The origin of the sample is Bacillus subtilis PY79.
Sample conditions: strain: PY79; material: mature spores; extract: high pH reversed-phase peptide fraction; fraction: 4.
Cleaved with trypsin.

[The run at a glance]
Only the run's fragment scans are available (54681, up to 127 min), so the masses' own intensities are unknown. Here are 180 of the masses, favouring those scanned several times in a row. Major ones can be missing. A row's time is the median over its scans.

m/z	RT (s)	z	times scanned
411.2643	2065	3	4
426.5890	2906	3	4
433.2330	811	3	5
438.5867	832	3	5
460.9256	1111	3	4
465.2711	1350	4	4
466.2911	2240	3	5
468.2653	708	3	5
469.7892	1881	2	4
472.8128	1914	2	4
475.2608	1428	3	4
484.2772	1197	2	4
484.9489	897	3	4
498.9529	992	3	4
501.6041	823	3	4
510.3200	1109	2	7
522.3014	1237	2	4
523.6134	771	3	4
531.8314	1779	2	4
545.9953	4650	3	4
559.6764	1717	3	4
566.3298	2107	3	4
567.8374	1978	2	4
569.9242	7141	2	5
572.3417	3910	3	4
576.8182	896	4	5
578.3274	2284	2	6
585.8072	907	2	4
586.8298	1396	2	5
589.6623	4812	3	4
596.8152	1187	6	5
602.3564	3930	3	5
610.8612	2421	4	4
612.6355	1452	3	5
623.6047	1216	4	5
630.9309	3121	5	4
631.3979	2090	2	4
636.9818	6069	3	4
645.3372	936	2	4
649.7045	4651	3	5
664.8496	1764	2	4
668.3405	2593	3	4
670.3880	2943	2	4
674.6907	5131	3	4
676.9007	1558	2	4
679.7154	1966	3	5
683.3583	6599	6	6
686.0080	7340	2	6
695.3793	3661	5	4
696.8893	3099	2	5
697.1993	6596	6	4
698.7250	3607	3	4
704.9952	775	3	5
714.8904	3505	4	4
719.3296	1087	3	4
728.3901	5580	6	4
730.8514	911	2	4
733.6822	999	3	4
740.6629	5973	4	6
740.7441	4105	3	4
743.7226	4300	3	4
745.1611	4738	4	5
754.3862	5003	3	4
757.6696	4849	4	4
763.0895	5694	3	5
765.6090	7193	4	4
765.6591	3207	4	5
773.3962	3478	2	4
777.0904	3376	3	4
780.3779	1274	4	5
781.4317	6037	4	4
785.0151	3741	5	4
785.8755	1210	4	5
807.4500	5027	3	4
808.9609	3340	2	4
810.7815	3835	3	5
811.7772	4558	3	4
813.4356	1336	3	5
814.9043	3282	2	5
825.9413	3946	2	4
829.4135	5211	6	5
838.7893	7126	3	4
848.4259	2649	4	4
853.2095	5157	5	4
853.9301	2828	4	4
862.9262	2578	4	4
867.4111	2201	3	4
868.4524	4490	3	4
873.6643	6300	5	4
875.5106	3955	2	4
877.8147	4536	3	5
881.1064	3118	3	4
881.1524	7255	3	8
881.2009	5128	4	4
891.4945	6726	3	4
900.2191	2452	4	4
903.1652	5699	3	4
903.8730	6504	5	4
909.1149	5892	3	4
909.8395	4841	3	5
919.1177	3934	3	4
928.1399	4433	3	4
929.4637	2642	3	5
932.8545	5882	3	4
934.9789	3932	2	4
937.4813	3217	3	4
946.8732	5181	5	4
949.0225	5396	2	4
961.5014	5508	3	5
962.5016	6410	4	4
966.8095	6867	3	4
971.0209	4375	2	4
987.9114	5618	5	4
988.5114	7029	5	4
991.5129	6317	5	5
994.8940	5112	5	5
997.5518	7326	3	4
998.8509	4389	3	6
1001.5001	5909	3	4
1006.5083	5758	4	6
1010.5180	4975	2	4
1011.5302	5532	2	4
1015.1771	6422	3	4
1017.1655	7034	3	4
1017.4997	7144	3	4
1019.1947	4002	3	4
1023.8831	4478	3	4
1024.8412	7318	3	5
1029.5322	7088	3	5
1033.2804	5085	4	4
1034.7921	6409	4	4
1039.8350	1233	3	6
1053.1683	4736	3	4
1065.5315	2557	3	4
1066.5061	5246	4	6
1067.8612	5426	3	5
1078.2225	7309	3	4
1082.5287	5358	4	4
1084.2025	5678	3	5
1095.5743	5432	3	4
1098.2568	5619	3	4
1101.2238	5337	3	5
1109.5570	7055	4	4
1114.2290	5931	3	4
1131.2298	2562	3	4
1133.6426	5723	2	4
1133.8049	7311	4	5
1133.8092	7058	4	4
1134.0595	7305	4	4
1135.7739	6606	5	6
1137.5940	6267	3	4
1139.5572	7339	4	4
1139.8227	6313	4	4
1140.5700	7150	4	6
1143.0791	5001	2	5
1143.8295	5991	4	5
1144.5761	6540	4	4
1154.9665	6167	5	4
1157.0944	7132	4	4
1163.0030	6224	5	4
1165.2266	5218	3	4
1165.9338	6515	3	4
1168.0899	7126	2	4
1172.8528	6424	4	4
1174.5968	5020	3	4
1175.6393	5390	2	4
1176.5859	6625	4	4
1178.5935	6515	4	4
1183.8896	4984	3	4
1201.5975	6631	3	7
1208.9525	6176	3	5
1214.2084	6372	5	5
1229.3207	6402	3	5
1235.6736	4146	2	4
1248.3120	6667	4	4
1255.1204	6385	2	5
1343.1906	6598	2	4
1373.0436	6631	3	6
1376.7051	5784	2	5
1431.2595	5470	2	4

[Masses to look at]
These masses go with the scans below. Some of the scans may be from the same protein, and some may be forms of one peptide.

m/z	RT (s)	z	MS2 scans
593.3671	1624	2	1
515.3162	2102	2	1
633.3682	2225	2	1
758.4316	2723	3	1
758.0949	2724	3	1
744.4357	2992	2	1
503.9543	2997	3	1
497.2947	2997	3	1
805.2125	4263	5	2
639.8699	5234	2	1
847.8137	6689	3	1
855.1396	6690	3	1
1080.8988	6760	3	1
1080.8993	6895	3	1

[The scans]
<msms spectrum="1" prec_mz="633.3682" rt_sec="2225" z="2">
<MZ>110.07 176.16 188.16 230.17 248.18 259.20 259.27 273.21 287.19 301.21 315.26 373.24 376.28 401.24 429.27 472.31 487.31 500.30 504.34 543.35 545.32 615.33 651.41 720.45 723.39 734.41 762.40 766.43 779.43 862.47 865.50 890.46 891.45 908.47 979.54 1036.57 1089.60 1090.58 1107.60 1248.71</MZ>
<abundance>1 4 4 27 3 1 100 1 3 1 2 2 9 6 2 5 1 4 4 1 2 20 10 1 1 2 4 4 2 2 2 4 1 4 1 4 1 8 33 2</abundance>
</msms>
Candidate sequences:
1. (tmt)-GNVDFQK(tmt) (99%)
Protein: 4-hydroxy-tetrahydrodipicolinate synthase (dapA, Q04796)
Fragment matches: y1 (376.28), y2 (504.34), y3 (651.41), y4 (766.43), y5 (865.50), y6 (979.54), b1 (287.19), b2 (401.24), b3 (500.30), b4 (615.33), b5 (762.40), b6 (890.46), y2-NH3 (487.31), a1 (259.20), a2 (373.24), a3 (472.31), a5 (734.41), a6 (862.47), cleaved tag (230.17)

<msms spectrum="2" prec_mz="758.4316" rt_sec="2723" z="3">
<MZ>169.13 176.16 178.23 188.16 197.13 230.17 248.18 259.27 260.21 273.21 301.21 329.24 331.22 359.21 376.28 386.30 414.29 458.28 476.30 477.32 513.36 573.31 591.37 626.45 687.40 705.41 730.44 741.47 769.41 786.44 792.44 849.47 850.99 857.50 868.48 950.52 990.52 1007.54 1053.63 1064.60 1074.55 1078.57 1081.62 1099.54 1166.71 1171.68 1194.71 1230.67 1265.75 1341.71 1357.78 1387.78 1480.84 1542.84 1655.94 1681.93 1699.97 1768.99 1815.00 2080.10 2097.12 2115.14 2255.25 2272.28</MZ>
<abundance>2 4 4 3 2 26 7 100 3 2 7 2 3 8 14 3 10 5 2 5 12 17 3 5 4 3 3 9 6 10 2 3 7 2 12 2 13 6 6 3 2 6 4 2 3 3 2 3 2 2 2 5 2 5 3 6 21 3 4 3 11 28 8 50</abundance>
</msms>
Candidate sequences:
1. (tmt)-EVN(deam)GRVPVIAGTGSNNTK(tmt) isolated at M+1 (90%)
Protein: 4-hydroxy-tetrahydrodipicolinate synthase (dapA, Q04796)
Fragment matches: y1 (376.28), y2 (477.32), y3 (591.37), y4 (705.41), y5 (792.44), y6 (849.47), y7 (950.52), y8 (1007.54), y9 (1078.57), y12 (1387.78), y15 (1699.97), y16 (1815.00), b1 (359.21), b2 (458.28), b3 (573.31), b5 (786.44), b8 (1081.62), b9 (1194.71), b10 (1265.75), b13 (1480.84), y4-H2O (687.40), b5-NH3 (769.41), b6-NH3 (868.48), b8-NH3 (1064.60), a1 (331.22), a8 (1053.63), a9 (1166.71), prec (2272.28), cleaved tag (230.17)

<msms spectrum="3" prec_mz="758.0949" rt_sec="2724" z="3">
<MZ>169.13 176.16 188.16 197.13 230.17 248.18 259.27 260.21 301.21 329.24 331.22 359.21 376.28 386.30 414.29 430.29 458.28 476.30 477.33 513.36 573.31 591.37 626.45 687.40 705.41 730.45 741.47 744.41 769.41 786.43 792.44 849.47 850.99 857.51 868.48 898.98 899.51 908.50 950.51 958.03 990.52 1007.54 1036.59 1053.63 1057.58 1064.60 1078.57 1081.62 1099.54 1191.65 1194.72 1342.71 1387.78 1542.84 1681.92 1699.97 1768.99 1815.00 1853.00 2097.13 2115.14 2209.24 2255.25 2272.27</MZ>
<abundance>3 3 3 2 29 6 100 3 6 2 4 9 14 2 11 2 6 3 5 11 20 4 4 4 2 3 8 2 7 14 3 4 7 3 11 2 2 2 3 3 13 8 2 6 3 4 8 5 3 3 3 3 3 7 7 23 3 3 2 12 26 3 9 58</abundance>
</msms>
Candidate sequences:
1. (tmt)-EVN(deam)GRVPVIAGTGSNNTK(tmt) (99%)
Protein: 4-hydroxy-tetrahydrodipicolinate synthase (dapA, Q04796)
Fragment matches: y1 (376.28), y2 (477.33), y3 (591.37), y4 (705.41), y5 (792.44), y6 (849.47), y7 (950.51), y8 (1007.54), y9 (1078.57), y10 (1191.65), y12 (1387.78), y15 (1699.97), y16 (1815.00), b1 (359.21), b2 (458.28), b3 (573.31), b5 (786.43), b8 (1081.62), b9 (1194.72), b15 (1681.92), y4-H2O (687.40), b5-NH3 (769.41), b6-NH3 (868.48), b8-NH3 (1064.60), a1 (331.22), a2 (430.29), a8 (1053.63), prec (2272.27), cleaved tag (230.17)

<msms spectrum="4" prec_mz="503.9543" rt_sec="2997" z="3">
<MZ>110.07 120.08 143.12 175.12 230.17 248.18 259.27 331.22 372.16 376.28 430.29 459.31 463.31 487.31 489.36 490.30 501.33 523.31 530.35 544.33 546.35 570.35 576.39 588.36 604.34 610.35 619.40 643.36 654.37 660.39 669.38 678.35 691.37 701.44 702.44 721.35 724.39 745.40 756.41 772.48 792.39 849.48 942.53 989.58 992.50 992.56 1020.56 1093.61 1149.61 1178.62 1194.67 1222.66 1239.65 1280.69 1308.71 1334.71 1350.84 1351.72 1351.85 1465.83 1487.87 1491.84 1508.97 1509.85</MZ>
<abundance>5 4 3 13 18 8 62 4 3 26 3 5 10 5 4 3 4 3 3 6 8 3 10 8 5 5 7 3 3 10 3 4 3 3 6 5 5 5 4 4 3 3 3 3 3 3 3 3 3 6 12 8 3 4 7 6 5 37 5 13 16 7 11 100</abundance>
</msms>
Candidate sequences:
1. (tmt)-TVASLAPETTIR + a sodium ion in place of a proton (+21.982 Da) (site open) (40%)
Protein: 4-hydroxy-tetrahydrodipicolinate synthase (dapA, Q04796), if the peptide is right
Fragment matches: y1 (175.12), y4 (490.30), b1 (331.22), b2 (430.29), b3 (501.33), b4 (588.36), b5 (701.44), b6 (772.48), b8 (1020.56), b10 (1222.66), y6-NH3 (721.35), y7-NH3 (792.39), y9-NH3 (992.50), b4-H2O (570.35), a8 (992.56), a10 (1194.67), prec (1509.85), cleaved tag (230.17)

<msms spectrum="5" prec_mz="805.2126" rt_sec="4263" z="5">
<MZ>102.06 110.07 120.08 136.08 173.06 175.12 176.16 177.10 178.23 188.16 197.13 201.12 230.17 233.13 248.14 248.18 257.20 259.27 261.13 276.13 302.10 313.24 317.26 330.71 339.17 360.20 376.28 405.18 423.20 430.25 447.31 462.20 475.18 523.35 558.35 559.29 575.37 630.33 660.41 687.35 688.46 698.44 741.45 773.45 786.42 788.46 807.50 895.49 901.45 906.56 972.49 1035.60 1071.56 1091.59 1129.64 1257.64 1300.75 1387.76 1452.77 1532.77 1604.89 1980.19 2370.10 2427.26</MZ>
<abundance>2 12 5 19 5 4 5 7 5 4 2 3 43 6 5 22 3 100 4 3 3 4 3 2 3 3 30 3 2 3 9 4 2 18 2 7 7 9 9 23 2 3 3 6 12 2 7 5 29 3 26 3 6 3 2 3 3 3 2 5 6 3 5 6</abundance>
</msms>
Candidate sequences:
1. (tmt)-AEEAGVDAVM(ox)LVTPYYNK(tmt)PSQEGM(ox)YQHFK(tmt) (90%)
Protein: 4-hydroxy-tetrahydrodipicolinate synthase (dapA, Q04796)
Fragment matches: y1 (376.28), y2 (523.35), y3 (660.41), y3++ (330.71), y4 (788.46), b2 (430.25), b3 (559.29), b4 (630.33), b5 (687.35), b6 (786.42), b7 (901.45), b8 (972.49), b9 (1071.56), y7-CH4SO (1091.59), y11-CH4SO (1532.77), y16-CH4SO (2427.26), int(VM(ox)L) (360.20), int(PYYNK(tmt)) (895.49), imm. E (102.06), imm. H (110.07), imm. F (120.08), imm. Y (136.08), cleaved tag (230.17)

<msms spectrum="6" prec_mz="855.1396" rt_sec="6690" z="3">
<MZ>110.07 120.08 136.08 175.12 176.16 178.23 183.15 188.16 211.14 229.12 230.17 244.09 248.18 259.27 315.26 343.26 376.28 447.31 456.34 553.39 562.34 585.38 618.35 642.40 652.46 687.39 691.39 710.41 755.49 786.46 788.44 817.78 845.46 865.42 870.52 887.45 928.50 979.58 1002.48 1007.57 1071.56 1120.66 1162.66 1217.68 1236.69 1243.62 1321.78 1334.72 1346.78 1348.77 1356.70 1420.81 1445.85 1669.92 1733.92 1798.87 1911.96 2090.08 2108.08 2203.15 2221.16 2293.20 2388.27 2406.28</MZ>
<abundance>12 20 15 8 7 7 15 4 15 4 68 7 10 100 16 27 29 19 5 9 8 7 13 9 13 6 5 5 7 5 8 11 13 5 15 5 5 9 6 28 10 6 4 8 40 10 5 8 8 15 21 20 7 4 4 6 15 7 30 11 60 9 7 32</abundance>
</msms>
Candidate sequences:
1. (tmt)-LPLVPLTEDERLSLSSTISEL with a sodium ion in place of a proton (+21.982 Da) (unlocalised) (40%)
Protein: 4-hydroxy-tetrahydrodipicolinate synthase (dapA, Q04796), if the peptide is right
Fragment matches: y10 (1071.56), y12 (1356.70), y17 (1911.96), y20 (2221.16), b1 (343.26), b3 (553.39), b4 (652.46), y20-H2O (2203.15), a1 (315.26), cleaved tag (230.17)

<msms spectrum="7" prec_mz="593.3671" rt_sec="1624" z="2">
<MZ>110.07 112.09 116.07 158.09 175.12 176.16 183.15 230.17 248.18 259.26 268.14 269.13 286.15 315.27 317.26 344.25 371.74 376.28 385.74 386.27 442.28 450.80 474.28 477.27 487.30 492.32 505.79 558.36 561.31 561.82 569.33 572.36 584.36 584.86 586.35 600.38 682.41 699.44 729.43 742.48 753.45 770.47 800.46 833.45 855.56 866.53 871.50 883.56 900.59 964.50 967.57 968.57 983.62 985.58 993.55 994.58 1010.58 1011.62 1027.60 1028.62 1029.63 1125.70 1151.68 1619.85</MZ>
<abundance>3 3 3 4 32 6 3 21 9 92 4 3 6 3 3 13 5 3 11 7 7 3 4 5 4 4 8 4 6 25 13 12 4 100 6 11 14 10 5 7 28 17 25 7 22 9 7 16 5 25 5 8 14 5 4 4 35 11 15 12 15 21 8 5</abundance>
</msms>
Candidate sequences:
1. (tmt)-RAELALQR (99%)
Protein: ATP synthase epsilon chain (atpC, P37812)
Fragment matches: y1 (175.12), y4 (487.30), y5 (600.38), y6 (729.43), y7 (800.46), b1 (386.27), b3 (586.35), b4 (699.44), b5 (770.47), b5++ (385.74), b6 (883.56), b6++ (442.28), b7 (1011.62), y1-NH3 (158.09), y2-NH3 (286.15), b3-NH3 (569.33), b4-NH3 (682.41), b5-NH3 (753.45), b6-NH3 (866.53), a3 (558.36), a5 (742.48), a6 (855.56), a7 (983.62), prec-H2O++ (584.36), prec-NH3++ (584.86), imm. R-NH3 (112.09), cleaved tag (230.17)

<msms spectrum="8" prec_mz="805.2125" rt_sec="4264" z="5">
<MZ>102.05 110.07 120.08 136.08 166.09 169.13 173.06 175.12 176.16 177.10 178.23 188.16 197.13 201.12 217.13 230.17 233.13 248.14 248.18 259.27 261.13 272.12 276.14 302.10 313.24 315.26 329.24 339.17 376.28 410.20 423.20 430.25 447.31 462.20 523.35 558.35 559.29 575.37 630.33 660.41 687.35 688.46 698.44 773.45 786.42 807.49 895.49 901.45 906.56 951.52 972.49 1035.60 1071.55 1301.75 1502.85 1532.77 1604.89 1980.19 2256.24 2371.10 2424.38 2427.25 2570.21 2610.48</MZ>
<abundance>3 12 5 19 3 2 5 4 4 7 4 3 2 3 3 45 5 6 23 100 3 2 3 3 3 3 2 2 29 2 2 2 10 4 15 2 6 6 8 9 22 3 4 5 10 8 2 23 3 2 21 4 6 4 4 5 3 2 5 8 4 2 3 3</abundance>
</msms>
The same precursor as scan 5 and at about the same time. Shared peaks include scan 5's b5, b6, b7, b8, b9, y1, y2 and y3.
Candidate sequences:
1. (tmt)-AEEAGVDAVM(ox)LVTPYYNK(tmt)PSQEGM(ox)YQHFK(tmt) (90%)
Protein: 4-hydroxy-tetrahydrodipicolinate synthase (dapA, Q04796)
Fragment matches: y1 (376.28), y2 (523.35), y3 (660.41), y5 (951.52), b2 (430.25), b3 (559.29), b4 (630.33), b5 (687.35), b6 (786.42), b7 (901.45), b8 (972.49), b9 (1071.55), y11-CH4SO (1532.77), y16-CH4SO (2427.25), int(GVD) (272.12), int(PYYNK(tmt)) (895.49), imm. E (102.05), imm. H (110.07), imm. F (120.08), imm. Y (136.08), cleaved tag (230.17)

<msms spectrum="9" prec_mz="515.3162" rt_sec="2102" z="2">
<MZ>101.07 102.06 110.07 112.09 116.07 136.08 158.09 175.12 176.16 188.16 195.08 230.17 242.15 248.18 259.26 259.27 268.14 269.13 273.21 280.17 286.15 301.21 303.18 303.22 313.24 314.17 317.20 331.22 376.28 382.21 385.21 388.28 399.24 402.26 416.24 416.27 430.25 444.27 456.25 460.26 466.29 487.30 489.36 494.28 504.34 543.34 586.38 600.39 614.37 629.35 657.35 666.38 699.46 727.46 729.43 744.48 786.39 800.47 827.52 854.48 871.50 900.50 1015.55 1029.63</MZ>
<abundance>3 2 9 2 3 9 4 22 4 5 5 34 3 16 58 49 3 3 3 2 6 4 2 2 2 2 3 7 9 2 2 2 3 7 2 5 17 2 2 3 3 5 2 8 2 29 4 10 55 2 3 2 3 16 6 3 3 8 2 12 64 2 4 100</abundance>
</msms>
Against scan 7, this peptide measures about 156.10 Da lighter. Recurring here: scan 7's y1, y4, y5 and y6. Moved by the same mass: that scan's b3 to 430.25 (b2 here), b4 to 543.34 (b3 here), b5 to 614.37 (b4 here), b6 to 727.46 (b5 here).
Candidate sequences:
1. (tmt)-AELALQR (99%)
Protein: ATP synthase epsilon chain (atpC, P37812)
Fragment matches: y1 (175.12), y2 (303.18), y4 (487.30), y5 (600.39), y6 (729.43), b1 (301.21), b2 (430.25), b3 (543.34), b4 (614.37), b5 (727.46), y1-NH3 (158.09), y2-NH3 (286.15), y3-NH3 (399.24), a1 (273.21), a2 (402.26), a4 (586.38), a5 (699.46), prec (1029.63), int(ELA) (314.17), imm. Q (101.07), imm. E (102.06), imm. R-NH3 (112.09), cleaved tag (230.17)

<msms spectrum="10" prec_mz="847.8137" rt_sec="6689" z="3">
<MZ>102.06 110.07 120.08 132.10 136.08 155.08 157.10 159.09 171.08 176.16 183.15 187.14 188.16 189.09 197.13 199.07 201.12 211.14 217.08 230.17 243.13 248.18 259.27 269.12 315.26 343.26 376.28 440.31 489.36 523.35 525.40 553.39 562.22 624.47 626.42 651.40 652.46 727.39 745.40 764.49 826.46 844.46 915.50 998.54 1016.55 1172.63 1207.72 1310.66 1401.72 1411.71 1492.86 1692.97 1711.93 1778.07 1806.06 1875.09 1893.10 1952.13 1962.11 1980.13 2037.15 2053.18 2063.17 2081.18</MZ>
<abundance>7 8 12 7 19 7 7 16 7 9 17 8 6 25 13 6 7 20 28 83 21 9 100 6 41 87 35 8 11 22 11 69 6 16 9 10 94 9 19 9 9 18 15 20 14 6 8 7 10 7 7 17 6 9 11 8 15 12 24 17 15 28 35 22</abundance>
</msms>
Candidate sequences:
1. (tmt)-LPLVPLTEDERLSLSSTISEL (99%)
Protein: 4-hydroxy-tetrahydrodipicolinate synthase (dapA, Q04796)
Fragment matches: y1 (132.10), b1 (343.26), b2 (440.31), b3 (553.39), b4 (652.46), b9 (1207.72), b11 (1492.86), b13 (1692.97), b14 (1806.06), b15 (1893.10), b16 (1980.13), b17 (2081.18), y2-H2O (243.13), b15-H2O (1875.09), b16-H2O (1962.11), b17-H2O (2063.17), a1 (315.26), a3 (525.40), a4 (624.47), a14 (1778.07), a16 (1952.13), a17 (2053.18), int(ST-H2O) (171.08), int(PL-CO) (183.15), int(ST) (189.09), int(VP) (197.13), int(SE-H2O) (199.07), int(LS) (201.12), int(PL) (211.14), int(SE) (217.08), imm. E (102.06), cleaved tag (230.17)
Likely also present: (tmt)-VEEGTVATVGQTIITFDAPGYEDLQFK(tmt), charge 4, m/z 847.44; its peaks: y1 (376.28), y2 (523.35), y3 (651.40), b5 (745.40), y4 (764.49), b6 (844.46), b7 (915.50), b8 (1016.55)

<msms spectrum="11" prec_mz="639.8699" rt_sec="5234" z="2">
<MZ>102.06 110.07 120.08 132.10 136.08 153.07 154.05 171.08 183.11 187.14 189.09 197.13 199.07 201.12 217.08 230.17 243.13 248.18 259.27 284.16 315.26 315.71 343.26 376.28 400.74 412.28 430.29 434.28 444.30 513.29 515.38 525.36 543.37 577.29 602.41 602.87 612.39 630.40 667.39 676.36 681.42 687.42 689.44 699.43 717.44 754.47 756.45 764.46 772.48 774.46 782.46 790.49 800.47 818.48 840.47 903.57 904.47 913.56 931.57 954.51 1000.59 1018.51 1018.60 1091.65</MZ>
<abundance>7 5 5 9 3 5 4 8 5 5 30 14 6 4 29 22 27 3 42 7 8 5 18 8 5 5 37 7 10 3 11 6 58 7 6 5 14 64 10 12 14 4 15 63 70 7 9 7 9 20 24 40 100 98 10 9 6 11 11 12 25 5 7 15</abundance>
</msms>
Relative to scan 10, the neutral mass is about 1262.69 Da lighter. The peaks in common include scan 10's b1 and y1. Shifted by that mass: that scan's b13 to 430.29 (b2 here), b14 to 543.37 (b3 here), b15 to 630.40 (b4 here), b16 to 717.44 (b5 here), b17 to 818.48 (b6 here).
Candidate sequences:
1. (tmt)-LSLSSTISEL (99%)
Protein: 4-hydroxy-tetrahydrodipicolinate synthase (dapA, Q04796)
Fragment matches: y1 (132.10), b1 (343.26), b2 (430.29), b3 (543.37), b4 (630.40), b5 (717.44), b6 (818.48), b7 (931.57), b8 (1018.60), y2-H2O (243.13), b2-H2O (412.28), b3-H2O (525.36), b4-H2O (612.39), b5-H2O (699.43), b6-H2O (800.47), b7-H2O (913.56), b8-H2O (1000.59), a1 (315.26), a3 (515.38), a4 (602.41), a5 (689.44), a6 (790.49), a7 (903.57), int(ST-H2O) (171.08), int(SL-H2O) (183.11), int(ST) (189.09), int(SE-H2O) (199.07), int(SL) (201.12), int(SE) (217.08), imm. E (102.06), cleaved tag (230.17)

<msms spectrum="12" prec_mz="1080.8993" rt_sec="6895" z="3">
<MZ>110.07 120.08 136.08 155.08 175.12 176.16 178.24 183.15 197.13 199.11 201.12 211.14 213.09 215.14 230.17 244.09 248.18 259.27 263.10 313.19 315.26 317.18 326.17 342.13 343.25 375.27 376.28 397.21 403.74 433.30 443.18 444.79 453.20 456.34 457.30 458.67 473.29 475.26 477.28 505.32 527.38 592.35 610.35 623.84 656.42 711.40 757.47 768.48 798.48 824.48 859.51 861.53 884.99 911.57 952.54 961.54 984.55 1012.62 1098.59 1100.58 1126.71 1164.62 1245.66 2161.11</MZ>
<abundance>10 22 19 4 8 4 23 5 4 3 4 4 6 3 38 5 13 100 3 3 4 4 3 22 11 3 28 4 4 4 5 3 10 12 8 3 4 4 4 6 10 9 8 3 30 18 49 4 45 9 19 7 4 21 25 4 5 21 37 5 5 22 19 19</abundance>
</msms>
Candidate sequences:
1. (tmt)-IIAETPEDFYVYSGDDALTLPILSVGGR (90%)
Protein: 4-hydroxy-tetrahydrodipicolinate synthase (dapA, Q04796)
Fragment matches: y1 (175.12), y5 (475.26), y8 (798.48), y9 (911.57), y10 (1012.62), b1 (343.25), b2 (456.34), b3 (527.38), b4 (656.42), b5 (757.47), b8 (1098.59), b9 (1245.66), a1 (315.26), int(PED) (342.13), int(TPED) (443.18), imm. F (120.08), imm. Y (136.08), cleaved tag (230.17)
Likely also present: (tmt)-TAAHTIQPDIAFGVDVGIAGDTPGISEK(tmt), charge 3, m/z 1080.25; its peaks: y1 (376.28), b3 (473.29), y2 (505.32), y3 (592.35), b4 (610.35), b5 (711.40), b6 (824.48), y6 (859.51), b7 (952.54), b9 (1164.62)

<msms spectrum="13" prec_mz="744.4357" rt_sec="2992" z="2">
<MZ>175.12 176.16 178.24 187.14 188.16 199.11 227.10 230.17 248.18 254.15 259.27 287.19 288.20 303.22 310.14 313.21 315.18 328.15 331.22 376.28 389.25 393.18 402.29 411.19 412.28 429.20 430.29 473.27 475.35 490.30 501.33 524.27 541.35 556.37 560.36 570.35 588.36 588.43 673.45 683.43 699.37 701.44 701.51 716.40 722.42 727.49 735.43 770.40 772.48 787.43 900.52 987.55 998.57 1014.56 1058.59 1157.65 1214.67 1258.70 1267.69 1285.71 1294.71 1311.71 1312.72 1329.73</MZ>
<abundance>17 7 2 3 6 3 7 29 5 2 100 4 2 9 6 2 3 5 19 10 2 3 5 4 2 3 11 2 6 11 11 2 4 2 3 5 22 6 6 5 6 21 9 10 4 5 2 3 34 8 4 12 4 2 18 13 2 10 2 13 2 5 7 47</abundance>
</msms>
Candidate sequences:
1. (tmt)-TVASLAPETTIR (99%)
Protein: 4-hydroxy-tetrahydrodipicolinate synthase (dapA, Q04796)
Fragment matches: y1 (175.12), y2 (288.20), y3 (389.25), y4 (490.30), y6 (716.40), y7 (787.43), y8 (900.52), y9 (987.55), y10 (1058.59), y11 (1157.65), b1 (331.22), b2 (430.29), b3 (501.33), b4 (588.36), b5 (701.44), b6 (772.48), b8 (998.57), y4-NH3 (473.27), y6-NH3 (699.37), y7-NH3 (770.40), b2-H2O (412.28), b4-H2O (570.35), b5-H2O (683.43), a1 (303.22), a2 (402.29), a4 (560.36), a5 (673.45), prec-H2O++ (735.43), int(PE-CO) (199.11), int(PE) (227.10), int(PET-H2O) (310.14), int(PET) (328.15), int(PETT) (429.20), cleaved tag (230.17)

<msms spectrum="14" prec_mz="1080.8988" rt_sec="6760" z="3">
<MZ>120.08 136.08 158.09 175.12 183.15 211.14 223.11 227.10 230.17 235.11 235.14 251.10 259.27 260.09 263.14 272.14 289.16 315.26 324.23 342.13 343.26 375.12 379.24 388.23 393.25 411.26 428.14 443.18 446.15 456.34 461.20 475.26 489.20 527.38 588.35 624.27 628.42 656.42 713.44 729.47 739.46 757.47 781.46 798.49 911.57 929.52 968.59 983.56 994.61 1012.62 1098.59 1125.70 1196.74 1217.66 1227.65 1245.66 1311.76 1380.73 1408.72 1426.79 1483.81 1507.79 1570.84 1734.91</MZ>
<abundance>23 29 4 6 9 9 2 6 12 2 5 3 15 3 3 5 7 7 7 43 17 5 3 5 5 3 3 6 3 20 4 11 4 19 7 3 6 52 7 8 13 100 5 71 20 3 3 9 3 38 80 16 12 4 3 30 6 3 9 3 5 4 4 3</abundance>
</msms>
The same precursor as scan 12, but 2 min earlier. The peaks in common include scan 12's b5, b8, b9, y1, y5, y8, y9 and y10.
Candidate sequences:
1. (tmt)-IIAETPEDFYVYSGDDALTLPILSVGGR (99%)
Protein: 4-hydroxy-tetrahydrodipicolinate synthase (dapA, Q04796)
Fragment matches: y1 (175.12), y3 (289.16), y4 (388.23), y5 (475.26), y6 (588.35), y8 (798.49), y9 (911.57), y10 (1012.62), y11 (1125.70), y12 (1196.74), y13 (1311.76), y14 (1426.79), y15 (1483.81), y16 (1570.84), b1 (343.26), b2 (456.34), b3 (527.38), b4 (656.42), b5 (757.47), b7 (983.56), b8 (1098.59), b9 (1245.66), b10 (1408.72), b11 (1507.79), y1-NH3 (158.09), y3-NH3 (272.14), y8-NH3 (781.46), y10-H2O (994.61), b5-H2O (739.46), b9-H2O (1227.65), a1 (315.26), a4 (628.42), a5 (729.47), a9 (1217.66), a10 (1380.73), int(LP-CO) (183.15), int(LP) (211.14), int(YS-CO) (223.11), int(PE) (227.10), int(YV-CO) (235.14), int(YS) (251.10), int(SGD) (260.09), int(YV) (263.14), int(LPI) (324.23), int(PED) (342.13), int(SGDD) (375.12), int(PILS) (411.26), int(TPED) (443.18), int(PEDF) (489.20), imm. F (120.08), imm. Y (136.08), cleaved tag (230.17)

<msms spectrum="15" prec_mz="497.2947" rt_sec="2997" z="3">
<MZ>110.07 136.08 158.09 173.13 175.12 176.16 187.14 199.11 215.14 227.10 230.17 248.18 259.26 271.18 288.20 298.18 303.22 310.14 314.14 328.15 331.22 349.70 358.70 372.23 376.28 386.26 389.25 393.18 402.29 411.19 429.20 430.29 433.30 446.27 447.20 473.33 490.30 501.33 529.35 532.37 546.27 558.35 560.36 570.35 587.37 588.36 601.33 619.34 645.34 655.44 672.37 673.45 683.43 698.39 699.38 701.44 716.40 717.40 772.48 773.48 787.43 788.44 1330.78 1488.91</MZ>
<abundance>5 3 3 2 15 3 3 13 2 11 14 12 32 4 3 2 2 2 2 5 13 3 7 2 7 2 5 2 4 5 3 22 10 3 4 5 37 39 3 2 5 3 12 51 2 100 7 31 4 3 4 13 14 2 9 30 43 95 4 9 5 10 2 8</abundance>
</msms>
Candidate sequences:
1. (tmt)-TVASLAPETTIR isolated at M+2 (99%)
Protein: 4-hydroxy-tetrahydrodipicolinate synthase (dapA, Q04796)
Fragment matches: y1 (175.12), y2 (288.20), y3 (389.25), y4 (490.30), y5 (619.34), y6 (716.40), y6++ (358.70), y7 (787.43), b1 (331.22), b2 (430.29), b3 (501.33), b4 (588.36), b5 (701.44), b6 (772.48), y1-NH3 (158.09), y2-NH3 (271.18), y3-NH3 (372.23), y5-H2O (601.33), y6-H2O (698.39), y6-H2O++ (349.70), b4-H2O (570.35), b5-H2O (683.43), a1 (303.22), a2 (402.29), a3 (473.33), a4 (560.36), a5 (673.45), int(TI-CO) (187.14), int(PE-CO) (199.11), int(TI) (215.14), int(PE) (227.10), int(PET-H2O) (310.14), int(PET) (328.15), int(PETT) (429.20), cleaved tag (230.17), y6 isotope (717.40), b6 isotope (773.48), y7 isotope (788.44)

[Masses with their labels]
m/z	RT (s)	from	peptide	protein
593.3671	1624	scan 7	(tmt)-RAELALQR	atpC
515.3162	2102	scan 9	(tmt)-AELALQR	atpC
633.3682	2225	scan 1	(tmt)-GNVDFQK(tmt)	dapA
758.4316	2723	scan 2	(tmt)-EVN(deam)GRVPVIAGTGSNNTK(tmt) isolated at M+1	dapA
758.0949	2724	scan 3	(tmt)-EVN(deam)GRVPVIAGTGSNNTK(tmt)	dapA
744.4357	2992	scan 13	(tmt)-TVASLAPETTIR	dapA
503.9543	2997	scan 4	(tmt)-TVASLAPETTIR plus a sodium ion in place of a proton (+21.982 Da), site not determined (only a guess)	dapA, if the peptide is right
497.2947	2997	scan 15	(tmt)-TVASLAPETTIR isolated at M+2	dapA
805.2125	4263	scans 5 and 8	(tmt)-AEEAGVDAVM(ox)LVTPYYNK(tmt)PSQEGM(ox)YQHFK(tmt)	dapA
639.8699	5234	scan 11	(tmt)-LSLSSTISEL	dapA
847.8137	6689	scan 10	(tmt)-LPLVPLTEDERLSLSSTISEL	dapA
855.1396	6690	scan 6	(tmt)-LPLVPLTEDERLSLSSTISEL with a sodium ion in place of a proton (+21.982 Da) (unlocalised) (only a guess)	dapA, if the peptide is right
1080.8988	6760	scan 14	(tmt)-IIAETPEDFYVYSGDDALTLPILSVGGR	dapA
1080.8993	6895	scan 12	(tmt)-IIAETPEDFYVYSGDDALTLPILSVGGR	dapA

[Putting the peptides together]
- Scans 1, 2, 3, 5, 8, 10, 11, 12, 13, 14 and 15: 7 peptides of 4-hydroxy-tetrahydrodipicolinate synthase (dapA, Q04796). These scans cover residues 18-24, 67-84, 93-121, 140-151, 175-202 and 270-290 of its 290 residues. Scans 4 and 6 may belong here too.
- Scans 7 and 9: 2 peptides of ATP synthase epsilon chain (atpC, P37812). These scans cover residues 115-122 of its 132 residues.